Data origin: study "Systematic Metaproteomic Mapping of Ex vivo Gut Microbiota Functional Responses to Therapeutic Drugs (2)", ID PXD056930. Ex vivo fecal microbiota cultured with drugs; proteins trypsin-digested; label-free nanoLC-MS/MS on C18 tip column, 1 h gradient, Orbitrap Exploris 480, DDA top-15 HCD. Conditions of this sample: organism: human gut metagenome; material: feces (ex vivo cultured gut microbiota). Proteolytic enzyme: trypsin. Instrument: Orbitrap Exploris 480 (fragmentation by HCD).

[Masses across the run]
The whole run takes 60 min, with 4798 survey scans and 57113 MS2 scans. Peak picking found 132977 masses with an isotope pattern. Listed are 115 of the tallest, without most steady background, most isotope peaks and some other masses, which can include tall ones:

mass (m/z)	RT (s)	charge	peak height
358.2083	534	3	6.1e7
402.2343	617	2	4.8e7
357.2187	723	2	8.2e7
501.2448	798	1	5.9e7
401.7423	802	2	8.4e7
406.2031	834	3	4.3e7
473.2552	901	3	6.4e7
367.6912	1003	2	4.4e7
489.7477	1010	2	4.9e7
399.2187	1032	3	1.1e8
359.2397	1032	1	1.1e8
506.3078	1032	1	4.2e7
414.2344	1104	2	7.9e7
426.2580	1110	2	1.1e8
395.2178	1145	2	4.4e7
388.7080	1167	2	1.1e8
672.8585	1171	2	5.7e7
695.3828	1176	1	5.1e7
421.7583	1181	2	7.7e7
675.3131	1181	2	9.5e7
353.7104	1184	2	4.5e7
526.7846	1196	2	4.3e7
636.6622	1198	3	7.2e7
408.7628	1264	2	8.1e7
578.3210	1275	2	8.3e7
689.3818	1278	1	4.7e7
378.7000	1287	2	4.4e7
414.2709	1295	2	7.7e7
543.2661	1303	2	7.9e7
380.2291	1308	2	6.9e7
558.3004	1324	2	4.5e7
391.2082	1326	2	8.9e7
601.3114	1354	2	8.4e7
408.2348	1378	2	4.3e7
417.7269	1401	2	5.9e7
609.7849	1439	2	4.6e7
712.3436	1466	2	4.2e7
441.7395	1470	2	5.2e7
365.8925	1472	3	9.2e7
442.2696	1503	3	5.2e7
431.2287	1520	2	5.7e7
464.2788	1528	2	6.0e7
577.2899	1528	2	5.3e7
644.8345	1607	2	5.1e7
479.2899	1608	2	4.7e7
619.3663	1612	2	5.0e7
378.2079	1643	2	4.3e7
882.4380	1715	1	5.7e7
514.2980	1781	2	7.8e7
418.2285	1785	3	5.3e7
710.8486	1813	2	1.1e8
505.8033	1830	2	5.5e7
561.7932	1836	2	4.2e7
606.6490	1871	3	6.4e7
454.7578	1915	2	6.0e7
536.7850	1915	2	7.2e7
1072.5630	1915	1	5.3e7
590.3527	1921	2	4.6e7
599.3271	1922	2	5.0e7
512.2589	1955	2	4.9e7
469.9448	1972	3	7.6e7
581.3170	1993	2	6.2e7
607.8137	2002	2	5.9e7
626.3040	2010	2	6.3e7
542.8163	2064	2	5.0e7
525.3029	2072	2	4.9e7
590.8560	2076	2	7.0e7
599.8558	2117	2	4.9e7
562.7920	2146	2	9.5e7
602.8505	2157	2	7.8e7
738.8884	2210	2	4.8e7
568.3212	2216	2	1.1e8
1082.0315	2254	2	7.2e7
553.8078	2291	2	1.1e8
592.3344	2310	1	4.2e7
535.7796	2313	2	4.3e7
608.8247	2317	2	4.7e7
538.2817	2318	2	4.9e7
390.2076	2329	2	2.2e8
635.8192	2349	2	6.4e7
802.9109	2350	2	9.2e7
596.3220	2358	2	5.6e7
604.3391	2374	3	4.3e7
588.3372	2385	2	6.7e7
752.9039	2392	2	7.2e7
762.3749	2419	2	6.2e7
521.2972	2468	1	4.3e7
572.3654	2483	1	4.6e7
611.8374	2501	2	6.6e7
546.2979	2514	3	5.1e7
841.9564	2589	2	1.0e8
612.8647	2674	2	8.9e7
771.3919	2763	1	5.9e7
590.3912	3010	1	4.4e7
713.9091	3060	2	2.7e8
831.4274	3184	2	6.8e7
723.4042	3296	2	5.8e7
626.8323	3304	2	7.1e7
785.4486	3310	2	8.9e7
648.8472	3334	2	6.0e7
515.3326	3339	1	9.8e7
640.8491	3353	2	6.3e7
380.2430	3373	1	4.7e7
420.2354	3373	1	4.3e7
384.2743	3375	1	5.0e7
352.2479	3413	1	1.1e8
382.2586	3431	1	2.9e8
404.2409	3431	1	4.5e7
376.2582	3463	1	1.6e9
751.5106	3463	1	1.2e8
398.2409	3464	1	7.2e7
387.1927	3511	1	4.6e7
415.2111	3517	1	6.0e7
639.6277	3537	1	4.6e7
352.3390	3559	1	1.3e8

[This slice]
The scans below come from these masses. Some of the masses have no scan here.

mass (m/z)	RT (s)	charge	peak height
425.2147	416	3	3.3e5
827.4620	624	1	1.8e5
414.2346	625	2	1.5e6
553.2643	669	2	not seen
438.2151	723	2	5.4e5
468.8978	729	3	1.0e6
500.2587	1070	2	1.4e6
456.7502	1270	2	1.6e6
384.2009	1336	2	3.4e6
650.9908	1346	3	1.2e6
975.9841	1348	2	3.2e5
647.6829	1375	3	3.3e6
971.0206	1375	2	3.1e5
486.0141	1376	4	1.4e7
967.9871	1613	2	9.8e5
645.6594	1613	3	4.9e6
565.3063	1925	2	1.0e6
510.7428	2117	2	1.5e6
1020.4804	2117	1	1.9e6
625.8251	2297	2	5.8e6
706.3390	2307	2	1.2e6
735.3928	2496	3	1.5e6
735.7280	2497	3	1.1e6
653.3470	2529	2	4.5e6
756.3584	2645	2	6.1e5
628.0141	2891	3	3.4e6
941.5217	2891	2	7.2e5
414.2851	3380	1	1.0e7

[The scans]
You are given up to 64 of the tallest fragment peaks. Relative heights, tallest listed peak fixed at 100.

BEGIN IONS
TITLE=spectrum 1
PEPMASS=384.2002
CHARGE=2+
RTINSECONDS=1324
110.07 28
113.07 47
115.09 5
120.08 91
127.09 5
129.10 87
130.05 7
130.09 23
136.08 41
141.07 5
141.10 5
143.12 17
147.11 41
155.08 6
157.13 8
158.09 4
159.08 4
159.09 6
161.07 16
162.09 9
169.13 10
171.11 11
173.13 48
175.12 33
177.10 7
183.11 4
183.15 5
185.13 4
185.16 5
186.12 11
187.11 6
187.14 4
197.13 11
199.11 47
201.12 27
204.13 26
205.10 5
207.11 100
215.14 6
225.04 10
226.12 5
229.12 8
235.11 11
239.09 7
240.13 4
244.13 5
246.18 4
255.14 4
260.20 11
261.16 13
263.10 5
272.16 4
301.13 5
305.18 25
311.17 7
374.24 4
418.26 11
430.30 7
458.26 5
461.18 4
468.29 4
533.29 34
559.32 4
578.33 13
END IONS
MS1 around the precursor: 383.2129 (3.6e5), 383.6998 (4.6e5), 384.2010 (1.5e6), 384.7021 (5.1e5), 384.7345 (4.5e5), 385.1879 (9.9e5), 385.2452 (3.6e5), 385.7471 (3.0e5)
What it could be:
1. SFDLTGK, 0.75
2. FSDLTGK, 0.25
Different peptides fit this precursor.
Interpreted peaks for the first candidate: 147.11: y1; 204.13: y2; 305.18: y3; 418.26: y4; 533.29: y5; 235.11: b2; 129.10: y1-18; 130.09: y1-17; 186.12: y2-18; 187.11: y2-17; 201.12: y4-17^2; 207.11: a2; 120.08: imm F

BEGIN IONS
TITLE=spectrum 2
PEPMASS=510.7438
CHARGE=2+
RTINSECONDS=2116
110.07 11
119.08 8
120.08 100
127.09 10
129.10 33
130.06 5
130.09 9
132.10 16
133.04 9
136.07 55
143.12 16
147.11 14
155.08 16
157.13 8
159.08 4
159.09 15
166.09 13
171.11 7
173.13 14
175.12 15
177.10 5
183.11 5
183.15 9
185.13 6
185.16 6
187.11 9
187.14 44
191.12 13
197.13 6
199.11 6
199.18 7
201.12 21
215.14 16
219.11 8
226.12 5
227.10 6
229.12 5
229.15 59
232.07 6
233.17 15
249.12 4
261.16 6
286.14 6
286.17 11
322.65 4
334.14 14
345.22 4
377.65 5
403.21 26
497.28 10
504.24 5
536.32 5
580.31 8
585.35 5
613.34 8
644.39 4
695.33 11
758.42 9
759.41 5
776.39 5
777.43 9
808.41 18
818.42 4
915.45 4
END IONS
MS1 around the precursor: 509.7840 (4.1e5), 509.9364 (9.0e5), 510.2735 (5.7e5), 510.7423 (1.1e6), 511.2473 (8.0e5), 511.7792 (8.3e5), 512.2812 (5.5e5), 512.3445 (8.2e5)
What it could be:
1. FADVAC(cam)AGPL, 0.99
Interpreted peaks: 132.10: y1; 229.15: y2; 286.17: y3; 219.11: b2; 334.14: b3; 504.24: b5; 191.12: a2; 226.12: int. AGP; 286.14: int. ADV; 120.08: imm F; 133.04: imm C(cam)

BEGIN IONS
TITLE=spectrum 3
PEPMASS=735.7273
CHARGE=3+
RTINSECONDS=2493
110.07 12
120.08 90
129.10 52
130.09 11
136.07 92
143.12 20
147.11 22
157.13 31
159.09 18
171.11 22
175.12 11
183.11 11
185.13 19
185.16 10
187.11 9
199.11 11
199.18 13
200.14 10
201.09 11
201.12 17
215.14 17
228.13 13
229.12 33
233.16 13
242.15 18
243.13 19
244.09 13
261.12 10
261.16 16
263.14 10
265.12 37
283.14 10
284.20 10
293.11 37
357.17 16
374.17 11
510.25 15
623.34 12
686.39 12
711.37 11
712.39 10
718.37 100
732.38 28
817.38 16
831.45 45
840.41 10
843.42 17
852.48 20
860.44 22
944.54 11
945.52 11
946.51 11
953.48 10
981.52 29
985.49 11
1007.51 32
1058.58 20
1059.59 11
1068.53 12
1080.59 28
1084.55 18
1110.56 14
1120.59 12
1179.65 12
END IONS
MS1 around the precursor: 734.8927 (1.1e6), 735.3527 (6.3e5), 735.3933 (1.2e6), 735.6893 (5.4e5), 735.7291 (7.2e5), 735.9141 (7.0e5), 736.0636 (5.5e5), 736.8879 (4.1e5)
What it could be:
1. IDKLNQADSVIFQTENQLK isolated at M+1, 0.99
Interpreted peaks: 147.11: y1; 732.38: y6; 860.44: y7; 1007.51: y8; 1120.59: y9; 229.12: b2; 712.39: b6; 985.49: b9; 1084.55: b10; 129.10: y1-18; 130.09: y1-17; 843.42: y7-17; 201.12: a2; 120.08: imm F

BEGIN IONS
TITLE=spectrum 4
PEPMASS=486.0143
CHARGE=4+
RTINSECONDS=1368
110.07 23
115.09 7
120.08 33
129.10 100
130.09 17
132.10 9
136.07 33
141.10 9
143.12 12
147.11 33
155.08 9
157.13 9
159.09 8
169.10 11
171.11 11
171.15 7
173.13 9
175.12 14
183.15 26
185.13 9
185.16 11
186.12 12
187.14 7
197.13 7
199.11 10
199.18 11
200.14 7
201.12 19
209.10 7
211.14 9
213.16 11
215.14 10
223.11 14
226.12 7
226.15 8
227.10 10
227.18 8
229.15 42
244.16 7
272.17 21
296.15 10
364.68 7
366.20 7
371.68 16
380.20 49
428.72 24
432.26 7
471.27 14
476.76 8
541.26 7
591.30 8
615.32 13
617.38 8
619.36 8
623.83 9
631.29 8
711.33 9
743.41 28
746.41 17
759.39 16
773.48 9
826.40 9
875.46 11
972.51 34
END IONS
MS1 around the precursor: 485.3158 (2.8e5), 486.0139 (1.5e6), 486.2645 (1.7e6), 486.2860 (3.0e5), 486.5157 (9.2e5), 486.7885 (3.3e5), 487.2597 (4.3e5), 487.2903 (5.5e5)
What it could be:
1. KGPNHGPAPIPEEGKWVK, 0.99
Interpreted peaks: 147.11: y1; 432.26: y3; 617.38: y5; 746.41: y6; 875.46: y7; 972.51: y8; 186.12: b2; 591.30: b6; 296.15: b6^2; 759.39: b8; 380.20: b8^2; 428.72: b9^2; 129.10: y1-18; 130.09: y1-17; 229.15: y2-17; 169.10: b2-17; 371.68: b8-17^2; 226.12: int. GPA; 471.27: int. GKWV; 541.26: int. PEEGK; 110.07: imm H; 159.09: imm W

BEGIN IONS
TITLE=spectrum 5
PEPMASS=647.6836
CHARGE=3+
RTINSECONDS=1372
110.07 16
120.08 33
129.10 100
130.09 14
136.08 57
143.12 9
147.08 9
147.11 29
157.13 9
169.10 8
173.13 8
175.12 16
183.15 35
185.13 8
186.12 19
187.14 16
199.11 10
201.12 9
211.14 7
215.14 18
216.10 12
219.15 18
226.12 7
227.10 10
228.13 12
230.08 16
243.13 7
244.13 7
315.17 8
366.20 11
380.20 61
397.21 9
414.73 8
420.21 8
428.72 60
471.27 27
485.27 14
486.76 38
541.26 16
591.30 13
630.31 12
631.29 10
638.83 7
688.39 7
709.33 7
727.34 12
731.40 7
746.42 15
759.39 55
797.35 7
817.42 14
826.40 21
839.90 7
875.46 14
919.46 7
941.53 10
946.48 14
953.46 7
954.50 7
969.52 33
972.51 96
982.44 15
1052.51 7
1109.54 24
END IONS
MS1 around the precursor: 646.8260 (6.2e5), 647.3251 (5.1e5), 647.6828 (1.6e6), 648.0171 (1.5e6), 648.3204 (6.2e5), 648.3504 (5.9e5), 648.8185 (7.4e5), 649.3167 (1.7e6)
The same neutral mass as scan 4, in a different charge state and at about the same time. Shared peaks include that scan's b6, b8, b8^2, b9^2, y1, y6, y7 and y8.
What it could be:
1. KGPNHGPAPIPEEGKWVK, 0.90
Interpreted peaks: 147.11: y1; 746.42: y6; 875.46: y7; 972.51: y8; 486.76: y8^2; 186.12: b2; 591.30: b6; 759.39: b8; 380.20: b8^2; 428.72: b9^2; 969.52: b10; 485.27: b10^2; 129.10: y1-18; 130.09: y1-17; 954.50: y8-18; 169.10: b2-17; 941.53: a10; 183.15: int. PI-28; 199.11: int. PE-28; 211.14: int. PI; 226.12: int. GPA; 227.10: int. PE; 471.27: int. GKWV; 541.26: int. PEEGK; 727.34: int. PEEGKW; 110.07: imm H

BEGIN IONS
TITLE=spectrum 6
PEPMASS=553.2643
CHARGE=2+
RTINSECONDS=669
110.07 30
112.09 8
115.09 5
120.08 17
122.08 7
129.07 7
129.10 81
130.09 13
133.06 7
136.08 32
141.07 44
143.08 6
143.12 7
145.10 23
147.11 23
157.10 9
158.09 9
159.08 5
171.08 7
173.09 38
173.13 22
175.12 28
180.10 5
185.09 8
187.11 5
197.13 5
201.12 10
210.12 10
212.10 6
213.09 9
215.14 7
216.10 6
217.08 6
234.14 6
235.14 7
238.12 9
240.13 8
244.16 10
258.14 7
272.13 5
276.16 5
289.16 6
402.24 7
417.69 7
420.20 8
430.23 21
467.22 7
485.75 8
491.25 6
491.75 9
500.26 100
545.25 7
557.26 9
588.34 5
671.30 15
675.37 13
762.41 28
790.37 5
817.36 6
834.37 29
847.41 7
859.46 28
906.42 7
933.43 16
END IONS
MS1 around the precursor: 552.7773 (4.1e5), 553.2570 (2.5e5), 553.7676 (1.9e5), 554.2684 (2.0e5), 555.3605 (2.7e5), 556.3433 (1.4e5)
What it could be:
1. TAVYNHMNR, 0.99
Interpreted peaks: 175.12: y1; 289.16: y2; 420.20: y3; 557.26: y4; 671.30: y5; 834.37: y6; 417.69: y6^2; 933.43: y7; 467.22: y7^2; 173.09: b2; 817.36: b7; 158.09: y1-17; 145.10: a2; 244.16: a3; 110.07: imm H; 112.09: imm R-17; 136.08: imm Y

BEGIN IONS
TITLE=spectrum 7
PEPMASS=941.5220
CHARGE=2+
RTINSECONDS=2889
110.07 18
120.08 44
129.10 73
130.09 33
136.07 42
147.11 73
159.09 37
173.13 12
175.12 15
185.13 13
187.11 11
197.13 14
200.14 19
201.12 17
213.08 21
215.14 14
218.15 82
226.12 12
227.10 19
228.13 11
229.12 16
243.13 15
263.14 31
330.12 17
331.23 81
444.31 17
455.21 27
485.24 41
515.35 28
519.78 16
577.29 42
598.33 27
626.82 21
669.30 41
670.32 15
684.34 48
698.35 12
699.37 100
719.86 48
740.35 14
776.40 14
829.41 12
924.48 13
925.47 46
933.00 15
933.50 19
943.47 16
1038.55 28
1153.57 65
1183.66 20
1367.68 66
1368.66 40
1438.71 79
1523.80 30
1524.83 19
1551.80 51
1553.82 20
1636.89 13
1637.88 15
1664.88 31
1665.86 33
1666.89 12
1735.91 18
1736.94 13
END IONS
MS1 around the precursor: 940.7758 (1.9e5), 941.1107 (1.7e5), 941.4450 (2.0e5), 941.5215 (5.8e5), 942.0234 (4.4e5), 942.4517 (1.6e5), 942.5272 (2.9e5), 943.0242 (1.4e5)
What it could be:
1. NRVDLTPEIDVDAILAK, 0.99
Interpreted peaks: 147.11: y1; 218.15: y2; 331.23: y3; 444.31: y4; 515.35: y5; 1183.66: y11; 485.24: b4; 598.33: b5; 699.37: b6; 925.47: b8; 1038.55: b9; 519.78: b9^2; 1153.57: b10; 577.29: b10^2; 626.82: b11^2; 1367.68: b12; 684.34: b12^2; 1438.71: b13; 719.86: b13^2; 1551.80: b14; 776.40: b14^2; 1664.88: b15; 1735.91: b16; 129.10: y1-18; 130.09: y1-17; 200.14: y2-18; 201.12: y2-17; 1523.80: a14; 933.00: prec-17^2; 185.13: int. AI; 197.13: int. LT-18; 215.14: int. LT; 227.10: int. PE; 229.12: int. DL; 243.13: int. EI; 330.12: int. DVD; 455.21: int. PEID; 669.30: int. PEIDVD; 933.50: prec-17^2 13C

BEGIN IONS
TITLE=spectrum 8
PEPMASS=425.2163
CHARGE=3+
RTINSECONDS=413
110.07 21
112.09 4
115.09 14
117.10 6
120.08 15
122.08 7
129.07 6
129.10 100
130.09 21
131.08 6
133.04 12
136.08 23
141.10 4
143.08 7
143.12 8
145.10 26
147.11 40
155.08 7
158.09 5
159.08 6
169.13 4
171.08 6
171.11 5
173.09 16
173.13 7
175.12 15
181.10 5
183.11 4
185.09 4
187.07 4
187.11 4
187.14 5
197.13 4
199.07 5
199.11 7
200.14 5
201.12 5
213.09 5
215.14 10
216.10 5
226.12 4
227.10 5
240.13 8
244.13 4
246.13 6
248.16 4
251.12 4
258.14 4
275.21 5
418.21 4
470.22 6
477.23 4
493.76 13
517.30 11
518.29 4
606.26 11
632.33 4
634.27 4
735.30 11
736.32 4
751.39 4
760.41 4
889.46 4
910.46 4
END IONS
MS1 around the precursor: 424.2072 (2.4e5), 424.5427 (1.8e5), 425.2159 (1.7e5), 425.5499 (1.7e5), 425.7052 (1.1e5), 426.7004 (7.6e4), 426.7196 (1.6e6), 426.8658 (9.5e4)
What it could be:
1. TADPEKDPTATK, 0.99
Interpreted peaks: 147.11: y1; 248.16: y2; 517.30: y5; 760.41: y7; 889.46: y8; 493.76: y9^2; 173.09: b2; 129.10: y1-18; 130.09: y1-17; 155.08: b2-18; 145.10: a2; 470.22: int. DPEK

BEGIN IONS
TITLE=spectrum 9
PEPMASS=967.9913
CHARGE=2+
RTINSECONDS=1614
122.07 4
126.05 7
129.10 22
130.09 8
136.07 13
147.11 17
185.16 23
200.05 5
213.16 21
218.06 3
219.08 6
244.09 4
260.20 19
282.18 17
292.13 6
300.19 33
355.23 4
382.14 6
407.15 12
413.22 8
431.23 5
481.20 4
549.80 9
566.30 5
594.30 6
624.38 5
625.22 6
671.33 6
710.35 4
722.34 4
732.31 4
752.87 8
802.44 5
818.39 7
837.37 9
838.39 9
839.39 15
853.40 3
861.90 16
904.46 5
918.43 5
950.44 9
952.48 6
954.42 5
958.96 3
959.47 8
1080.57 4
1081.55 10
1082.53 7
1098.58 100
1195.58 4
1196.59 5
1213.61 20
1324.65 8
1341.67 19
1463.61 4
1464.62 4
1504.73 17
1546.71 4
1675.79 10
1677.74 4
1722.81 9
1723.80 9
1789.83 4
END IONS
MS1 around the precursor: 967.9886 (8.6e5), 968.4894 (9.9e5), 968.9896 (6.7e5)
What it could be:
1. VLSMYQDPAQREQEIK, 0.99
Interpreted peaks: 147.11: y1; 260.20: y2; 802.44: y6; 1098.58: y9; 549.80: y9^2; 1213.61: y10; 1341.67: y11; 671.33: y11^2; 1504.73: y12; 752.87: y12^2; 818.39: y13^2; 1722.81: y14; 861.90: y14^2; 918.43: y15^2; 213.16: b2; 300.19: b3; 431.23: b4; 594.30: b5; 722.34: b6; 837.37: b7; 1546.71: b13; 1675.79: b14; 838.39: b14^2; 129.10: y1-18; 130.09: y1-17; 1080.57: y9-18; 1081.55: y9-17; 1195.58: y10-18; 1196.59: y10-17; 1324.65: y11-17; 853.40: y14-17^2; 282.18: b3-18; 413.22: b4-18; 185.16: a2; 566.30: a5; 958.96: prec-18^2; 959.47: prec-17^2; 219.08: int. SM; 244.09: int. QD; 292.13: int. YQ; 382.14: int. SMY; 407.15: int. YQD; 136.07: imm Y

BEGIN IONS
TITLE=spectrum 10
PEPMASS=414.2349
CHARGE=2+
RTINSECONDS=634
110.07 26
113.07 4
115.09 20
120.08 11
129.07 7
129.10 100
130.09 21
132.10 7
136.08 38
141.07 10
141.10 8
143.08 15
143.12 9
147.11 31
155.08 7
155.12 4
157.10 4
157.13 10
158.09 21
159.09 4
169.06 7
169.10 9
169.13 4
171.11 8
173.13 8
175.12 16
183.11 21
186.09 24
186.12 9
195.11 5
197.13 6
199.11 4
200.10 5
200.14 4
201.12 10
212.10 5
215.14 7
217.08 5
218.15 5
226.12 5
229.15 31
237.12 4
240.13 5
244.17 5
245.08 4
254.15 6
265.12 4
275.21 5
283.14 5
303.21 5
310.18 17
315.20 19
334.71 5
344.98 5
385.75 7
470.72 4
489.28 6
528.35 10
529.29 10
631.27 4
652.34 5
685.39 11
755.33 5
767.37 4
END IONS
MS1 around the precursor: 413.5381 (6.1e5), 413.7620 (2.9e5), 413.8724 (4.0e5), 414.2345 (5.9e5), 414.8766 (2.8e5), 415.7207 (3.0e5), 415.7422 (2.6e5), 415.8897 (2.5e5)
What it could be:
1. AAGVVDPAK, 0.99
Interpreted peaks: 147.11: y1; 218.15: y2; 315.20: y3; 685.39: y7; 143.08: b2; 200.10: b3; 129.10: y1-18; 130.09: y1-17; 200.14: y2-18; 201.12: y2-17; 115.09: a2

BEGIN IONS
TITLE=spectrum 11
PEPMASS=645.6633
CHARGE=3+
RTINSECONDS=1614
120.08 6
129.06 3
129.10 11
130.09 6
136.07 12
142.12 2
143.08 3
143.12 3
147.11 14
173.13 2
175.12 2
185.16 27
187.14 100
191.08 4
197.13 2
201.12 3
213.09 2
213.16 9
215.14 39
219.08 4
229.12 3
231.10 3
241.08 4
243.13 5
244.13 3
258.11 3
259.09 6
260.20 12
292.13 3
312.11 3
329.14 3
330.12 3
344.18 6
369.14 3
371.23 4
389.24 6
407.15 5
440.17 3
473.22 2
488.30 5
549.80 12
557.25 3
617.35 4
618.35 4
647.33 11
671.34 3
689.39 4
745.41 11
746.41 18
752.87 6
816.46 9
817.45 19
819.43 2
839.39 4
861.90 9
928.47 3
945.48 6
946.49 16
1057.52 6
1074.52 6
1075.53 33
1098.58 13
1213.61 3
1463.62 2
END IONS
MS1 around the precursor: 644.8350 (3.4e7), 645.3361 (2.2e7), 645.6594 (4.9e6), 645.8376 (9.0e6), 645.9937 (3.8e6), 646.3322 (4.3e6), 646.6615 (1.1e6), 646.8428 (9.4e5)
The same neutral mass as scan 9, in a different charge state and at about the same time. The peaks in common include scan 9's y1, y2, y9, y9^2, y10, y11^2, y12^2 and y14^2.
What it could be:
1. VLSMYQDPAQREQEIK, 0.99
Interpreted peaks: 147.11: y1; 260.20: y2; 389.24: y3; 1098.58: y9; 549.80: y9^2; 1213.61: y10; 671.34: y11^2; 752.87: y12^2; 861.90: y14^2; 213.16: b2; 129.10: y1-18; 130.09: y1-17; 371.23: y3-18; 185.16: a2; 407.15: int. YQD; 136.07: imm Y
Likely co-fragmented peptide: TLEEAGAEVELK (2+), giving 215.14: b2; 344.18: b3; 473.22: b4; 488.30: y4; 617.35: y5; 745.41: y7; 945.48: y9; 1074.52: y10

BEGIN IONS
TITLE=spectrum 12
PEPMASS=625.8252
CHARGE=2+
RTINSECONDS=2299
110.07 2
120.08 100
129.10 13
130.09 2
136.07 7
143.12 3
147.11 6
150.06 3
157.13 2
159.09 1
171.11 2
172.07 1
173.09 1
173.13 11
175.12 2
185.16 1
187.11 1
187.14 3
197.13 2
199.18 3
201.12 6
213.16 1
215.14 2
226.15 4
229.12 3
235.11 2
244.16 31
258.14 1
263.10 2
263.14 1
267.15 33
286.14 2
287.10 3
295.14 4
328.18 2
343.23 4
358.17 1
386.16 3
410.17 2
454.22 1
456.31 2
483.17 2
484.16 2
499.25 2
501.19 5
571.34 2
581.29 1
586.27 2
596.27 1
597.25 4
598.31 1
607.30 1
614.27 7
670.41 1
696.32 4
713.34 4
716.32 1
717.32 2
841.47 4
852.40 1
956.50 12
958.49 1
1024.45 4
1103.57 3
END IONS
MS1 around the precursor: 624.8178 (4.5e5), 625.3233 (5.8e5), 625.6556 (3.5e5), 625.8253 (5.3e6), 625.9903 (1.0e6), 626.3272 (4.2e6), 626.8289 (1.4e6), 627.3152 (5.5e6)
What it could be:
1. FFDGNVDLVPK, 0.99
Interpreted peaks: 147.11: y1; 244.16: y2; 343.23: y3; 456.31: y4; 571.34: y5; 670.41: y6; 841.47: y8; 956.50: y9; 1103.57: y10; 295.14: b2; 410.17: b3; 129.10: y1-18; 130.09: y1-17; 226.15: y2-18; 267.15: a2; 172.07: int. GN; 185.16: int. LV-28; 197.13: int. VP; 201.12: int. DL-28; 213.16: int. LV; 229.12: int. DL; 235.11: int. FD-28; 263.10: int. FD; 287.10: int. DGN; 328.18: int. VDL; 386.16: int. DGNV; 120.08: imm F

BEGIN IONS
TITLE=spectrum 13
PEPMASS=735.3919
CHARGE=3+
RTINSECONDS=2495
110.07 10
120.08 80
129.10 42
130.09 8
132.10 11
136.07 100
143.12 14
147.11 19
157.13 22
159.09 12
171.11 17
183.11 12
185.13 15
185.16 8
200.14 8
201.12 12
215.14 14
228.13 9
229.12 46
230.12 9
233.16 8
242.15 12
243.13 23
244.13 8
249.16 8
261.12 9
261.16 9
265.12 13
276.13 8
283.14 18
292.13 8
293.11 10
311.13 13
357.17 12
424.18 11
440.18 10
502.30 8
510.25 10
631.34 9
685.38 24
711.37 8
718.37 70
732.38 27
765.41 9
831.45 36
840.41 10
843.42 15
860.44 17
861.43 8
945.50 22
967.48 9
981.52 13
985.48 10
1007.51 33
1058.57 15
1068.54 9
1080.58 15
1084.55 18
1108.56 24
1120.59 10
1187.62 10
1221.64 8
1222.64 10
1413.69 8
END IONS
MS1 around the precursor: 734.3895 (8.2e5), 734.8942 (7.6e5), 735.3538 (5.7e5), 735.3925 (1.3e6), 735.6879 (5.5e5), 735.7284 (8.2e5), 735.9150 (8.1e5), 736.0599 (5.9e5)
What it could be:
1. IDKLNQADSVIFQTENQLK, 0.99
Interpreted peaks: 147.11: y1; 502.30: y4; 631.34: y5; 732.38: y6; 860.44: y7; 1007.51: y8; 1120.59: y9; 711.37: y12^2; 229.12: b2; 985.48: b9; 1084.55: b10; 129.10: y1-18; 130.09: y1-17; 843.42: y7-17; 765.41: b7-18; 967.48: b9-18; 201.12: a2; 120.08: imm F
Likely co-fragmented peptide: GILENIIPSSTGAAK (2+), giving 171.11: b2; 718.37: y8; 831.45: y9; 1058.57: y11; 1187.62: y12

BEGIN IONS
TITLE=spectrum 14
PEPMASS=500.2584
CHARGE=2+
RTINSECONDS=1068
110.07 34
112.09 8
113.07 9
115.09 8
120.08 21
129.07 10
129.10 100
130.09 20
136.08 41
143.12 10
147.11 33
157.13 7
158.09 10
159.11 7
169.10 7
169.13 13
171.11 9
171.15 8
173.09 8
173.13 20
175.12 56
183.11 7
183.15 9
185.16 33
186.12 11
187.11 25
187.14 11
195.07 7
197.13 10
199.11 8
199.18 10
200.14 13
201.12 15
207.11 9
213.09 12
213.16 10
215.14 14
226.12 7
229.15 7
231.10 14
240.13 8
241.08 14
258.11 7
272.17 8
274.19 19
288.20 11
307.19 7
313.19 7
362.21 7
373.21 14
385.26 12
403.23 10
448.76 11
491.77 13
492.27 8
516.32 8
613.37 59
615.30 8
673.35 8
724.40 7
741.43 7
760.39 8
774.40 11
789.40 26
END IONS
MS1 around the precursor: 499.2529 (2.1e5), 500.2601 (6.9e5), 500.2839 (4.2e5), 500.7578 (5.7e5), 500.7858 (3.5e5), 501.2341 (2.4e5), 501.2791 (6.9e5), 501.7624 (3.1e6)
What it could be:
1. QEPELEVR, 0.50
2. QEEPLEVR, 0.30
The peaks leave doubt about the order of one residue pair.
Interpreted peaks for the first candidate: 175.12: y1; 274.19: y2; 403.23: y3; 516.32: y4; 258.11: b2; 158.09: y1-17; 724.40: y6-18; 241.08: b2-17; 112.09: imm R-17

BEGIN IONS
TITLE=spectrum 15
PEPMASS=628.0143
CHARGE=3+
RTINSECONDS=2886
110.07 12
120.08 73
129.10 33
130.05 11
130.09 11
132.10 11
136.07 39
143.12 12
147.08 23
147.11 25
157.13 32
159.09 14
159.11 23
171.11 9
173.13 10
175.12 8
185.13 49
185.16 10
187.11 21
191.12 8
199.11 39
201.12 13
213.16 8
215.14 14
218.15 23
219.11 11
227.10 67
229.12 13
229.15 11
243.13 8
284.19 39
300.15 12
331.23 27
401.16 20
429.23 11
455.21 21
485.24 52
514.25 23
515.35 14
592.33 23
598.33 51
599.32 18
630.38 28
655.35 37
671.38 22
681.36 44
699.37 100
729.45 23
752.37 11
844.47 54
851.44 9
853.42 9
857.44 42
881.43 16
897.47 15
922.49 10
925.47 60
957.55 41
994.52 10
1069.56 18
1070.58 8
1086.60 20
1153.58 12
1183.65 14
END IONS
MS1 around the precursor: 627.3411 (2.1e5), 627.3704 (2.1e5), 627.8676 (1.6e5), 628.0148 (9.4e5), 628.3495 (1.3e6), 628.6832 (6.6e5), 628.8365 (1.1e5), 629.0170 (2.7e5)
The same neutral mass as scan 7, in a different charge state and at about the same time. Recurring here: scan 7's b6, b8, b10, y1, y2, y3, y5 and y11.
What it could be:
1. NRVDLTPEIDVDAILAK, 0.99
Interpreted peaks: 147.11: y1; 218.15: y2; 331.23: y3; 515.35: y5; 630.38: y6; 729.45: y7; 844.47: y8; 957.55: y9; 1086.60: y10; 1183.65: y11; 592.33: y11^2; 485.24: b4; 598.33: b5; 699.37: b6; 925.47: b8; 1153.58: b10; 129.10: y1-18; 130.09: y1-17; 201.12: y2-17; 681.36: b6-18; 671.38: a6; 897.47: a8; 157.13: int. AI-28; 171.11: int. TP-28; 185.13: int. AI; 199.11: int. TP; 215.14: int. LT; 227.10: int. PE; 229.12: int. DL; 243.13: int. EI; 300.15: int. DAI; 401.16: int. DVDA; 455.21: int. PEID

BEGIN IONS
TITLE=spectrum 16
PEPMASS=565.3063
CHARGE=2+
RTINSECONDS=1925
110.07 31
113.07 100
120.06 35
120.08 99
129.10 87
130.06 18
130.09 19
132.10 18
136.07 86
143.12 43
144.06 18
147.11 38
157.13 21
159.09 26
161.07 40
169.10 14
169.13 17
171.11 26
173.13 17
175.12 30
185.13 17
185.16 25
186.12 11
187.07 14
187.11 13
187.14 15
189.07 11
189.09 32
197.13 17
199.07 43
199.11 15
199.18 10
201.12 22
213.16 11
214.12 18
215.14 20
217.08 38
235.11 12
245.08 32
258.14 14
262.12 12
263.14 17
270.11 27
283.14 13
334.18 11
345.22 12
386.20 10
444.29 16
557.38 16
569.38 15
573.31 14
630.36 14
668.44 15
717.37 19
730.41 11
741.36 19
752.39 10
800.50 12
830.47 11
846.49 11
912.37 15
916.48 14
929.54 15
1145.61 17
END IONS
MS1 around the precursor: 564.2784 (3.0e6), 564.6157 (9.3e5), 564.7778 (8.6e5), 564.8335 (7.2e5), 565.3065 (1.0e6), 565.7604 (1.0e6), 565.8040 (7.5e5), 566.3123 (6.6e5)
What it could be:
1. VNWNVIEQK, 0.60
Interpreted peaks: 147.11: y1; 730.41: y6; 916.48: y7; 214.12: b2; 129.10: y1-18; 130.09: y1-17; 258.14: y2-17; 386.20: y3-18; 186.12: a2; 159.09: imm W

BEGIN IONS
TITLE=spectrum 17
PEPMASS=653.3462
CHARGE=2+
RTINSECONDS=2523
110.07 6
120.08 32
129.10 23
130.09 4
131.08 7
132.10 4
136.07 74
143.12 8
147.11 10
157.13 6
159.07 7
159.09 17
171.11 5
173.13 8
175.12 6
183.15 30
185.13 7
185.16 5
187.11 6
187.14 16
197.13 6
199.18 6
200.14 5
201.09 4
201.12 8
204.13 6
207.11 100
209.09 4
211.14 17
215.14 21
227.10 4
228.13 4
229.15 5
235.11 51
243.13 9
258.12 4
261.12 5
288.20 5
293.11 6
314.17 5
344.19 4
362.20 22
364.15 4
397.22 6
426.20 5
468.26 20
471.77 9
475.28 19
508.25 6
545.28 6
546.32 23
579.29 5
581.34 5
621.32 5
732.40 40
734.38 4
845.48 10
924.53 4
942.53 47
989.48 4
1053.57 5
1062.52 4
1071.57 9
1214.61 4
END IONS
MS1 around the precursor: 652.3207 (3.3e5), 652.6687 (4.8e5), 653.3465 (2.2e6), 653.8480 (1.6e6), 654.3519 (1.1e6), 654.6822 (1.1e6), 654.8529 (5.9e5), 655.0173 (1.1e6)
What it could be:
1. AYEPIWAIGTGK, 0.99
Interpreted peaks: 147.11: y1; 204.13: y2; 362.20: y4; 475.28: y5; 546.32: y6; 732.40: y7; 845.48: y8; 942.53: y9; 471.77: y9^2; 1071.57: y10; 235.11: b2; 364.15: b3; 129.10: y1-18; 130.09: y1-17; 187.11: y2-17; 344.19: y4-18; 1053.57: y10-18; 207.11: a2; 131.08: int. GT-28; 143.12: int. IG-28; 157.13: int. AI-28; 159.07: int. GT; 171.11: int. IG; 183.15: int. PI-28; 185.13: int. AI; 209.09: int. EP-18; 211.14: int. PI; 227.10: int. EP; 258.12: int. WA; 293.11: int. YE; 397.22: int. PIW; 468.26: int. PIWA; 581.34: int. PIWAI; 136.07: imm Y; 159.09: imm W

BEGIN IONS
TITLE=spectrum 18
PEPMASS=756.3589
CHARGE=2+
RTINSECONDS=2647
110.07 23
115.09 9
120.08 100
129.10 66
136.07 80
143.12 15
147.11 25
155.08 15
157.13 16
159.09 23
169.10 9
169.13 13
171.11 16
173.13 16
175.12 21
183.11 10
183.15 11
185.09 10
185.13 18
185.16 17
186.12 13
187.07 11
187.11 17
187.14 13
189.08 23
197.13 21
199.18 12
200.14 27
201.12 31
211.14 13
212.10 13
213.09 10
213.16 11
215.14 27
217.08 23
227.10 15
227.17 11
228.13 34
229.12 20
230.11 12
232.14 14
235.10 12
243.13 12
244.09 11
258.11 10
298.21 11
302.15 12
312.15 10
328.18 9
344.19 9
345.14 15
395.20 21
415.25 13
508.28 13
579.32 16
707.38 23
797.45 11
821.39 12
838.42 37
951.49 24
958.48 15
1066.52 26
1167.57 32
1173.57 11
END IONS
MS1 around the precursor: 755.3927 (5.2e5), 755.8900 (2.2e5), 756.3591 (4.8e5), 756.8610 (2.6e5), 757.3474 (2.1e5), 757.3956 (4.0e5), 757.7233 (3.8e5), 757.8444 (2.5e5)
What it could be:
1. SEQTDLMQALYGR, 0.99
Interpreted peaks: 175.12: y1; 232.14: y2; 395.20: y3; 508.28: y4; 579.32: y5; 707.38: y6; 838.42: y7; 951.49: y8; 1066.52: y9; 1167.57: y10; 217.08: b2; 345.14: b3; 821.39: y7-17; 189.08: a2; 136.07: imm Y

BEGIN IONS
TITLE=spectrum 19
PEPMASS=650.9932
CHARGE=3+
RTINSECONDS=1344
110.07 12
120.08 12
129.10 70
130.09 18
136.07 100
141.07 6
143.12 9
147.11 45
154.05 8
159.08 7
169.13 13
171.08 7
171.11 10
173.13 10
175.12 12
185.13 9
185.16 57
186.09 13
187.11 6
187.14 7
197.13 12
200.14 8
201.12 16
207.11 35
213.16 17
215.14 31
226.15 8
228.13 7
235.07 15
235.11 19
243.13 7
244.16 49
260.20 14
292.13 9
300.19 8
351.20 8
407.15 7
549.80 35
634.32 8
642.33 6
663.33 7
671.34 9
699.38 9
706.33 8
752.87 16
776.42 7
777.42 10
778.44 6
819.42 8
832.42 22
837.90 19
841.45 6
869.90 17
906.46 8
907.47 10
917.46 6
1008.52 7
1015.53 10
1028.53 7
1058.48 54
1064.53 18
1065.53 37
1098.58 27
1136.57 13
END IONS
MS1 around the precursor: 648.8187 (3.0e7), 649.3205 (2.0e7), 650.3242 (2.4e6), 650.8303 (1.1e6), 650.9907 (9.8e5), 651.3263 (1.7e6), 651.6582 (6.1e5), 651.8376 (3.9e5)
Compared with scan 11, this peptide measures about 15.99 Da heavier. The peaks in common include scan 11's b2, y1, y2, y9, y9^2, y11^2 and y12^2. Moved by the same mass, divided by the ion's charge: that scan's y14^2 to 869.90.
What it could be:
1. VLSM(ox)YQDPAQREQEIK, 0.90
Interpreted peaks: 147.11: y1; 260.20: y2; 1098.58: y9; 549.80: y9^2; 671.34: y11^2; 752.87: y12^2; 869.90: y14^2; 213.16: b2; 300.19: b3; 129.10: y1-18; 130.09: y1-17; 837.90: y14-64^2; 185.16: a2; 407.15: int. YQD; 136.07: imm Y

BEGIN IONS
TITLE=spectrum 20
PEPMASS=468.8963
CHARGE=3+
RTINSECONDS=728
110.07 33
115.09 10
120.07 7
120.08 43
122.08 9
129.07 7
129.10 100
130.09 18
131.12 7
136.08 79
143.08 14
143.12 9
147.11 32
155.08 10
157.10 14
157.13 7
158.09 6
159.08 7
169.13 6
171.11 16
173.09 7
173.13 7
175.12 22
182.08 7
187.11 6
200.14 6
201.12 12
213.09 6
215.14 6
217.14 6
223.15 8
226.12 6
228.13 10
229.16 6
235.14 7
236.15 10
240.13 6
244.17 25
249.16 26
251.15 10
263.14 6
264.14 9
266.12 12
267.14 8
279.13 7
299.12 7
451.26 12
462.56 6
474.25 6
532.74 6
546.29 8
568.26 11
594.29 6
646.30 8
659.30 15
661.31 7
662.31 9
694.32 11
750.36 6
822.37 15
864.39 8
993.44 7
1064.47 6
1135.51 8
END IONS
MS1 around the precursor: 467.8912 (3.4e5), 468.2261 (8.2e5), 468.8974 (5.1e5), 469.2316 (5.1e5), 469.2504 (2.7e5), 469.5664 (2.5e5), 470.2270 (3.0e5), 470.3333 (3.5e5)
What it could be:
1. IGVAAENC(cam)ADKEK, 0.99
Interpreted peaks: 147.11: y1; 864.39: y7; 993.44: y8; 1064.47: y9; 532.74: y9^2; 1135.51: y10; 568.26: y10^2; 646.30: y12^2; 171.11: b2; 129.10: y1-18; 130.09: y1-17; 143.12: a2

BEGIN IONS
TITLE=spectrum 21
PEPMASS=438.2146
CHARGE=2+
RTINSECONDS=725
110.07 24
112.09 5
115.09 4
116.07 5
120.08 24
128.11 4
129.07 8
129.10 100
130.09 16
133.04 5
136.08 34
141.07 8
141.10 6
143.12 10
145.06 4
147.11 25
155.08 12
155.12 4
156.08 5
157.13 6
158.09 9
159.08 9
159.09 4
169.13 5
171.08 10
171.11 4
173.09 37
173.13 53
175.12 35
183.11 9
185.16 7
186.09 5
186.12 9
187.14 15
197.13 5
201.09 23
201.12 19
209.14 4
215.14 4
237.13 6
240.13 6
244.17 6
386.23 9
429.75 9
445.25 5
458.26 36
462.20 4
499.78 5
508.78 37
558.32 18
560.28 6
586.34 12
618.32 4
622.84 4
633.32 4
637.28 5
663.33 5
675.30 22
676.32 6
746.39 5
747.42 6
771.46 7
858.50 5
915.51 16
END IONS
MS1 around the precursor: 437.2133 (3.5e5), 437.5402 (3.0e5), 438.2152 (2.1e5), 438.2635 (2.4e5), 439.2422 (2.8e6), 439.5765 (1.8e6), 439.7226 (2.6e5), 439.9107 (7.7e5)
What it could be:
1. SLDDNVGR, 0.95
Interpreted peaks: 175.12: y1; 445.25: y4; 560.28: y5; 675.30: y6; 201.12: b2; 158.09: y1-17; 183.11: b2-18; 173.13: a2; 112.09: imm R-17

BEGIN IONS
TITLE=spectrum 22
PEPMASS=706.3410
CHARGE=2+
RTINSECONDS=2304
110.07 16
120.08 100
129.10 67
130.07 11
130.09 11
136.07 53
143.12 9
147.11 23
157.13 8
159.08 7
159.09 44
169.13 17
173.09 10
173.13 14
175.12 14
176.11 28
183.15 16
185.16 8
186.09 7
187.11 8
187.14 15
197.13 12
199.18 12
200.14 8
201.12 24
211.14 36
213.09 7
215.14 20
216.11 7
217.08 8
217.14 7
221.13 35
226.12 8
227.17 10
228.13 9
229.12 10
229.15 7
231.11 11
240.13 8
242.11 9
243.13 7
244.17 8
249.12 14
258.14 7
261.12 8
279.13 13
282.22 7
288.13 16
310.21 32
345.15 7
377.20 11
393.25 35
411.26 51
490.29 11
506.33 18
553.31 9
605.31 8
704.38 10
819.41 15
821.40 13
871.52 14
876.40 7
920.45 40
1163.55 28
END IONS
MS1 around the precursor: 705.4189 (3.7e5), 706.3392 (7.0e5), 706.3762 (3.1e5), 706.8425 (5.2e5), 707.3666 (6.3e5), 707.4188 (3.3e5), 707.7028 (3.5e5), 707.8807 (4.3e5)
What it could be:
1. FTGWTDVDLTEK, 0.99
Interpreted peaks: 147.11: y1; 377.20: y3; 490.29: y4; 605.31: y5; 704.38: y6; 819.41: y7; 920.45: y8; 1163.55: y10; 249.12: b2; 129.10: y1-18; 130.09: y1-17; 258.14: y2-18; 231.11: b2-18; 288.13: b3-18; 221.13: a2; 345.15: int. TGW; 120.08: imm F; 159.09: imm W

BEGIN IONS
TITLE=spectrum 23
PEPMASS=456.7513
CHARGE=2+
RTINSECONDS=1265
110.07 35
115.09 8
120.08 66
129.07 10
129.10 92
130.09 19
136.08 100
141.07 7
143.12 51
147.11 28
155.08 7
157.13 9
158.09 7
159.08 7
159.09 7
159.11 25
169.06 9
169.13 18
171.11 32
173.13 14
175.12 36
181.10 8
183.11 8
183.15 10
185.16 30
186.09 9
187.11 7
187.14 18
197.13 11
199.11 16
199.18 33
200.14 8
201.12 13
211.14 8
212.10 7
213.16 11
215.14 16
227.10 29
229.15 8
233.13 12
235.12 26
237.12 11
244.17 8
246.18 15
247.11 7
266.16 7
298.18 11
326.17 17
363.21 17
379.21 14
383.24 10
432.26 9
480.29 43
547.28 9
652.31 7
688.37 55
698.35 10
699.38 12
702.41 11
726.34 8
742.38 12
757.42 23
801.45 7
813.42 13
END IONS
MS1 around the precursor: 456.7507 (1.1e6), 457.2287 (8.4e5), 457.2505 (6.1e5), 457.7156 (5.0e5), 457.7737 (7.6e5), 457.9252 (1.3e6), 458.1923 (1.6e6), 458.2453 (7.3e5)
What it could be:
1. VAFDPHKV, 0.80
Interpreted peaks: 246.18: y2; 383.24: y3; 480.29: y4; 742.38: y6; 813.42: y7; 171.11: b2; 229.15: y2-17; 143.12: a2; 363.21: int. PHK; 110.07: imm H; 120.08: imm F

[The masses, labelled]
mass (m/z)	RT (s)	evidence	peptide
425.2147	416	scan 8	TADPEKDPTATK
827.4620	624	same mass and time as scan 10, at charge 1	AAGVVDPAK
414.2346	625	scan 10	AAGVVDPAK
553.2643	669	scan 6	TAVYNHMNR
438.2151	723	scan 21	SLDDNVGR
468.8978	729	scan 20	IGVAAENC(cam)ADKEK
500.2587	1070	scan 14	QEPELEVR (uncertain)
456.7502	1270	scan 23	VAFDPHKV (uncertain)
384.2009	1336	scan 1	SFDLTGK (uncertain)
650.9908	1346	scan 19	VLSM(ox)YQDPAQREQEIK
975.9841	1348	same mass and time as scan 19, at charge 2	VLSM(ox)YQDPAQREQEIK
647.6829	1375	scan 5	KGPNHGPAPIPEEGKWVK
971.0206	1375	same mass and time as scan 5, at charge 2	KGPNHGPAPIPEEGKWVK
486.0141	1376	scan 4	KGPNHGPAPIPEEGKWVK
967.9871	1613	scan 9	VLSMYQDPAQREQEIK
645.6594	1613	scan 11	VLSMYQDPAQREQEIK
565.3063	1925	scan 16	VNWNVIEQK (uncertain)
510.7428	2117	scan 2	FADVAC(cam)AGPL
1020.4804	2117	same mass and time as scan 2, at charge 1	FADVAC(cam)AGPL
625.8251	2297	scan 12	FFDGNVDLVPK
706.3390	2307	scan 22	FTGWTDVDLTEK
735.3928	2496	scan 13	IDKLNQADSVIFQTENQLK
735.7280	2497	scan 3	IDKLNQADSVIFQTENQLK isolated at M+1
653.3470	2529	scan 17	AYEPIWAIGTGK
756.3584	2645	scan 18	SEQTDLMQALYGR
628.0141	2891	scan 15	NRVDLTPEIDVDAILAK
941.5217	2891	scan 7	NRVDLTPEIDVDAILAK
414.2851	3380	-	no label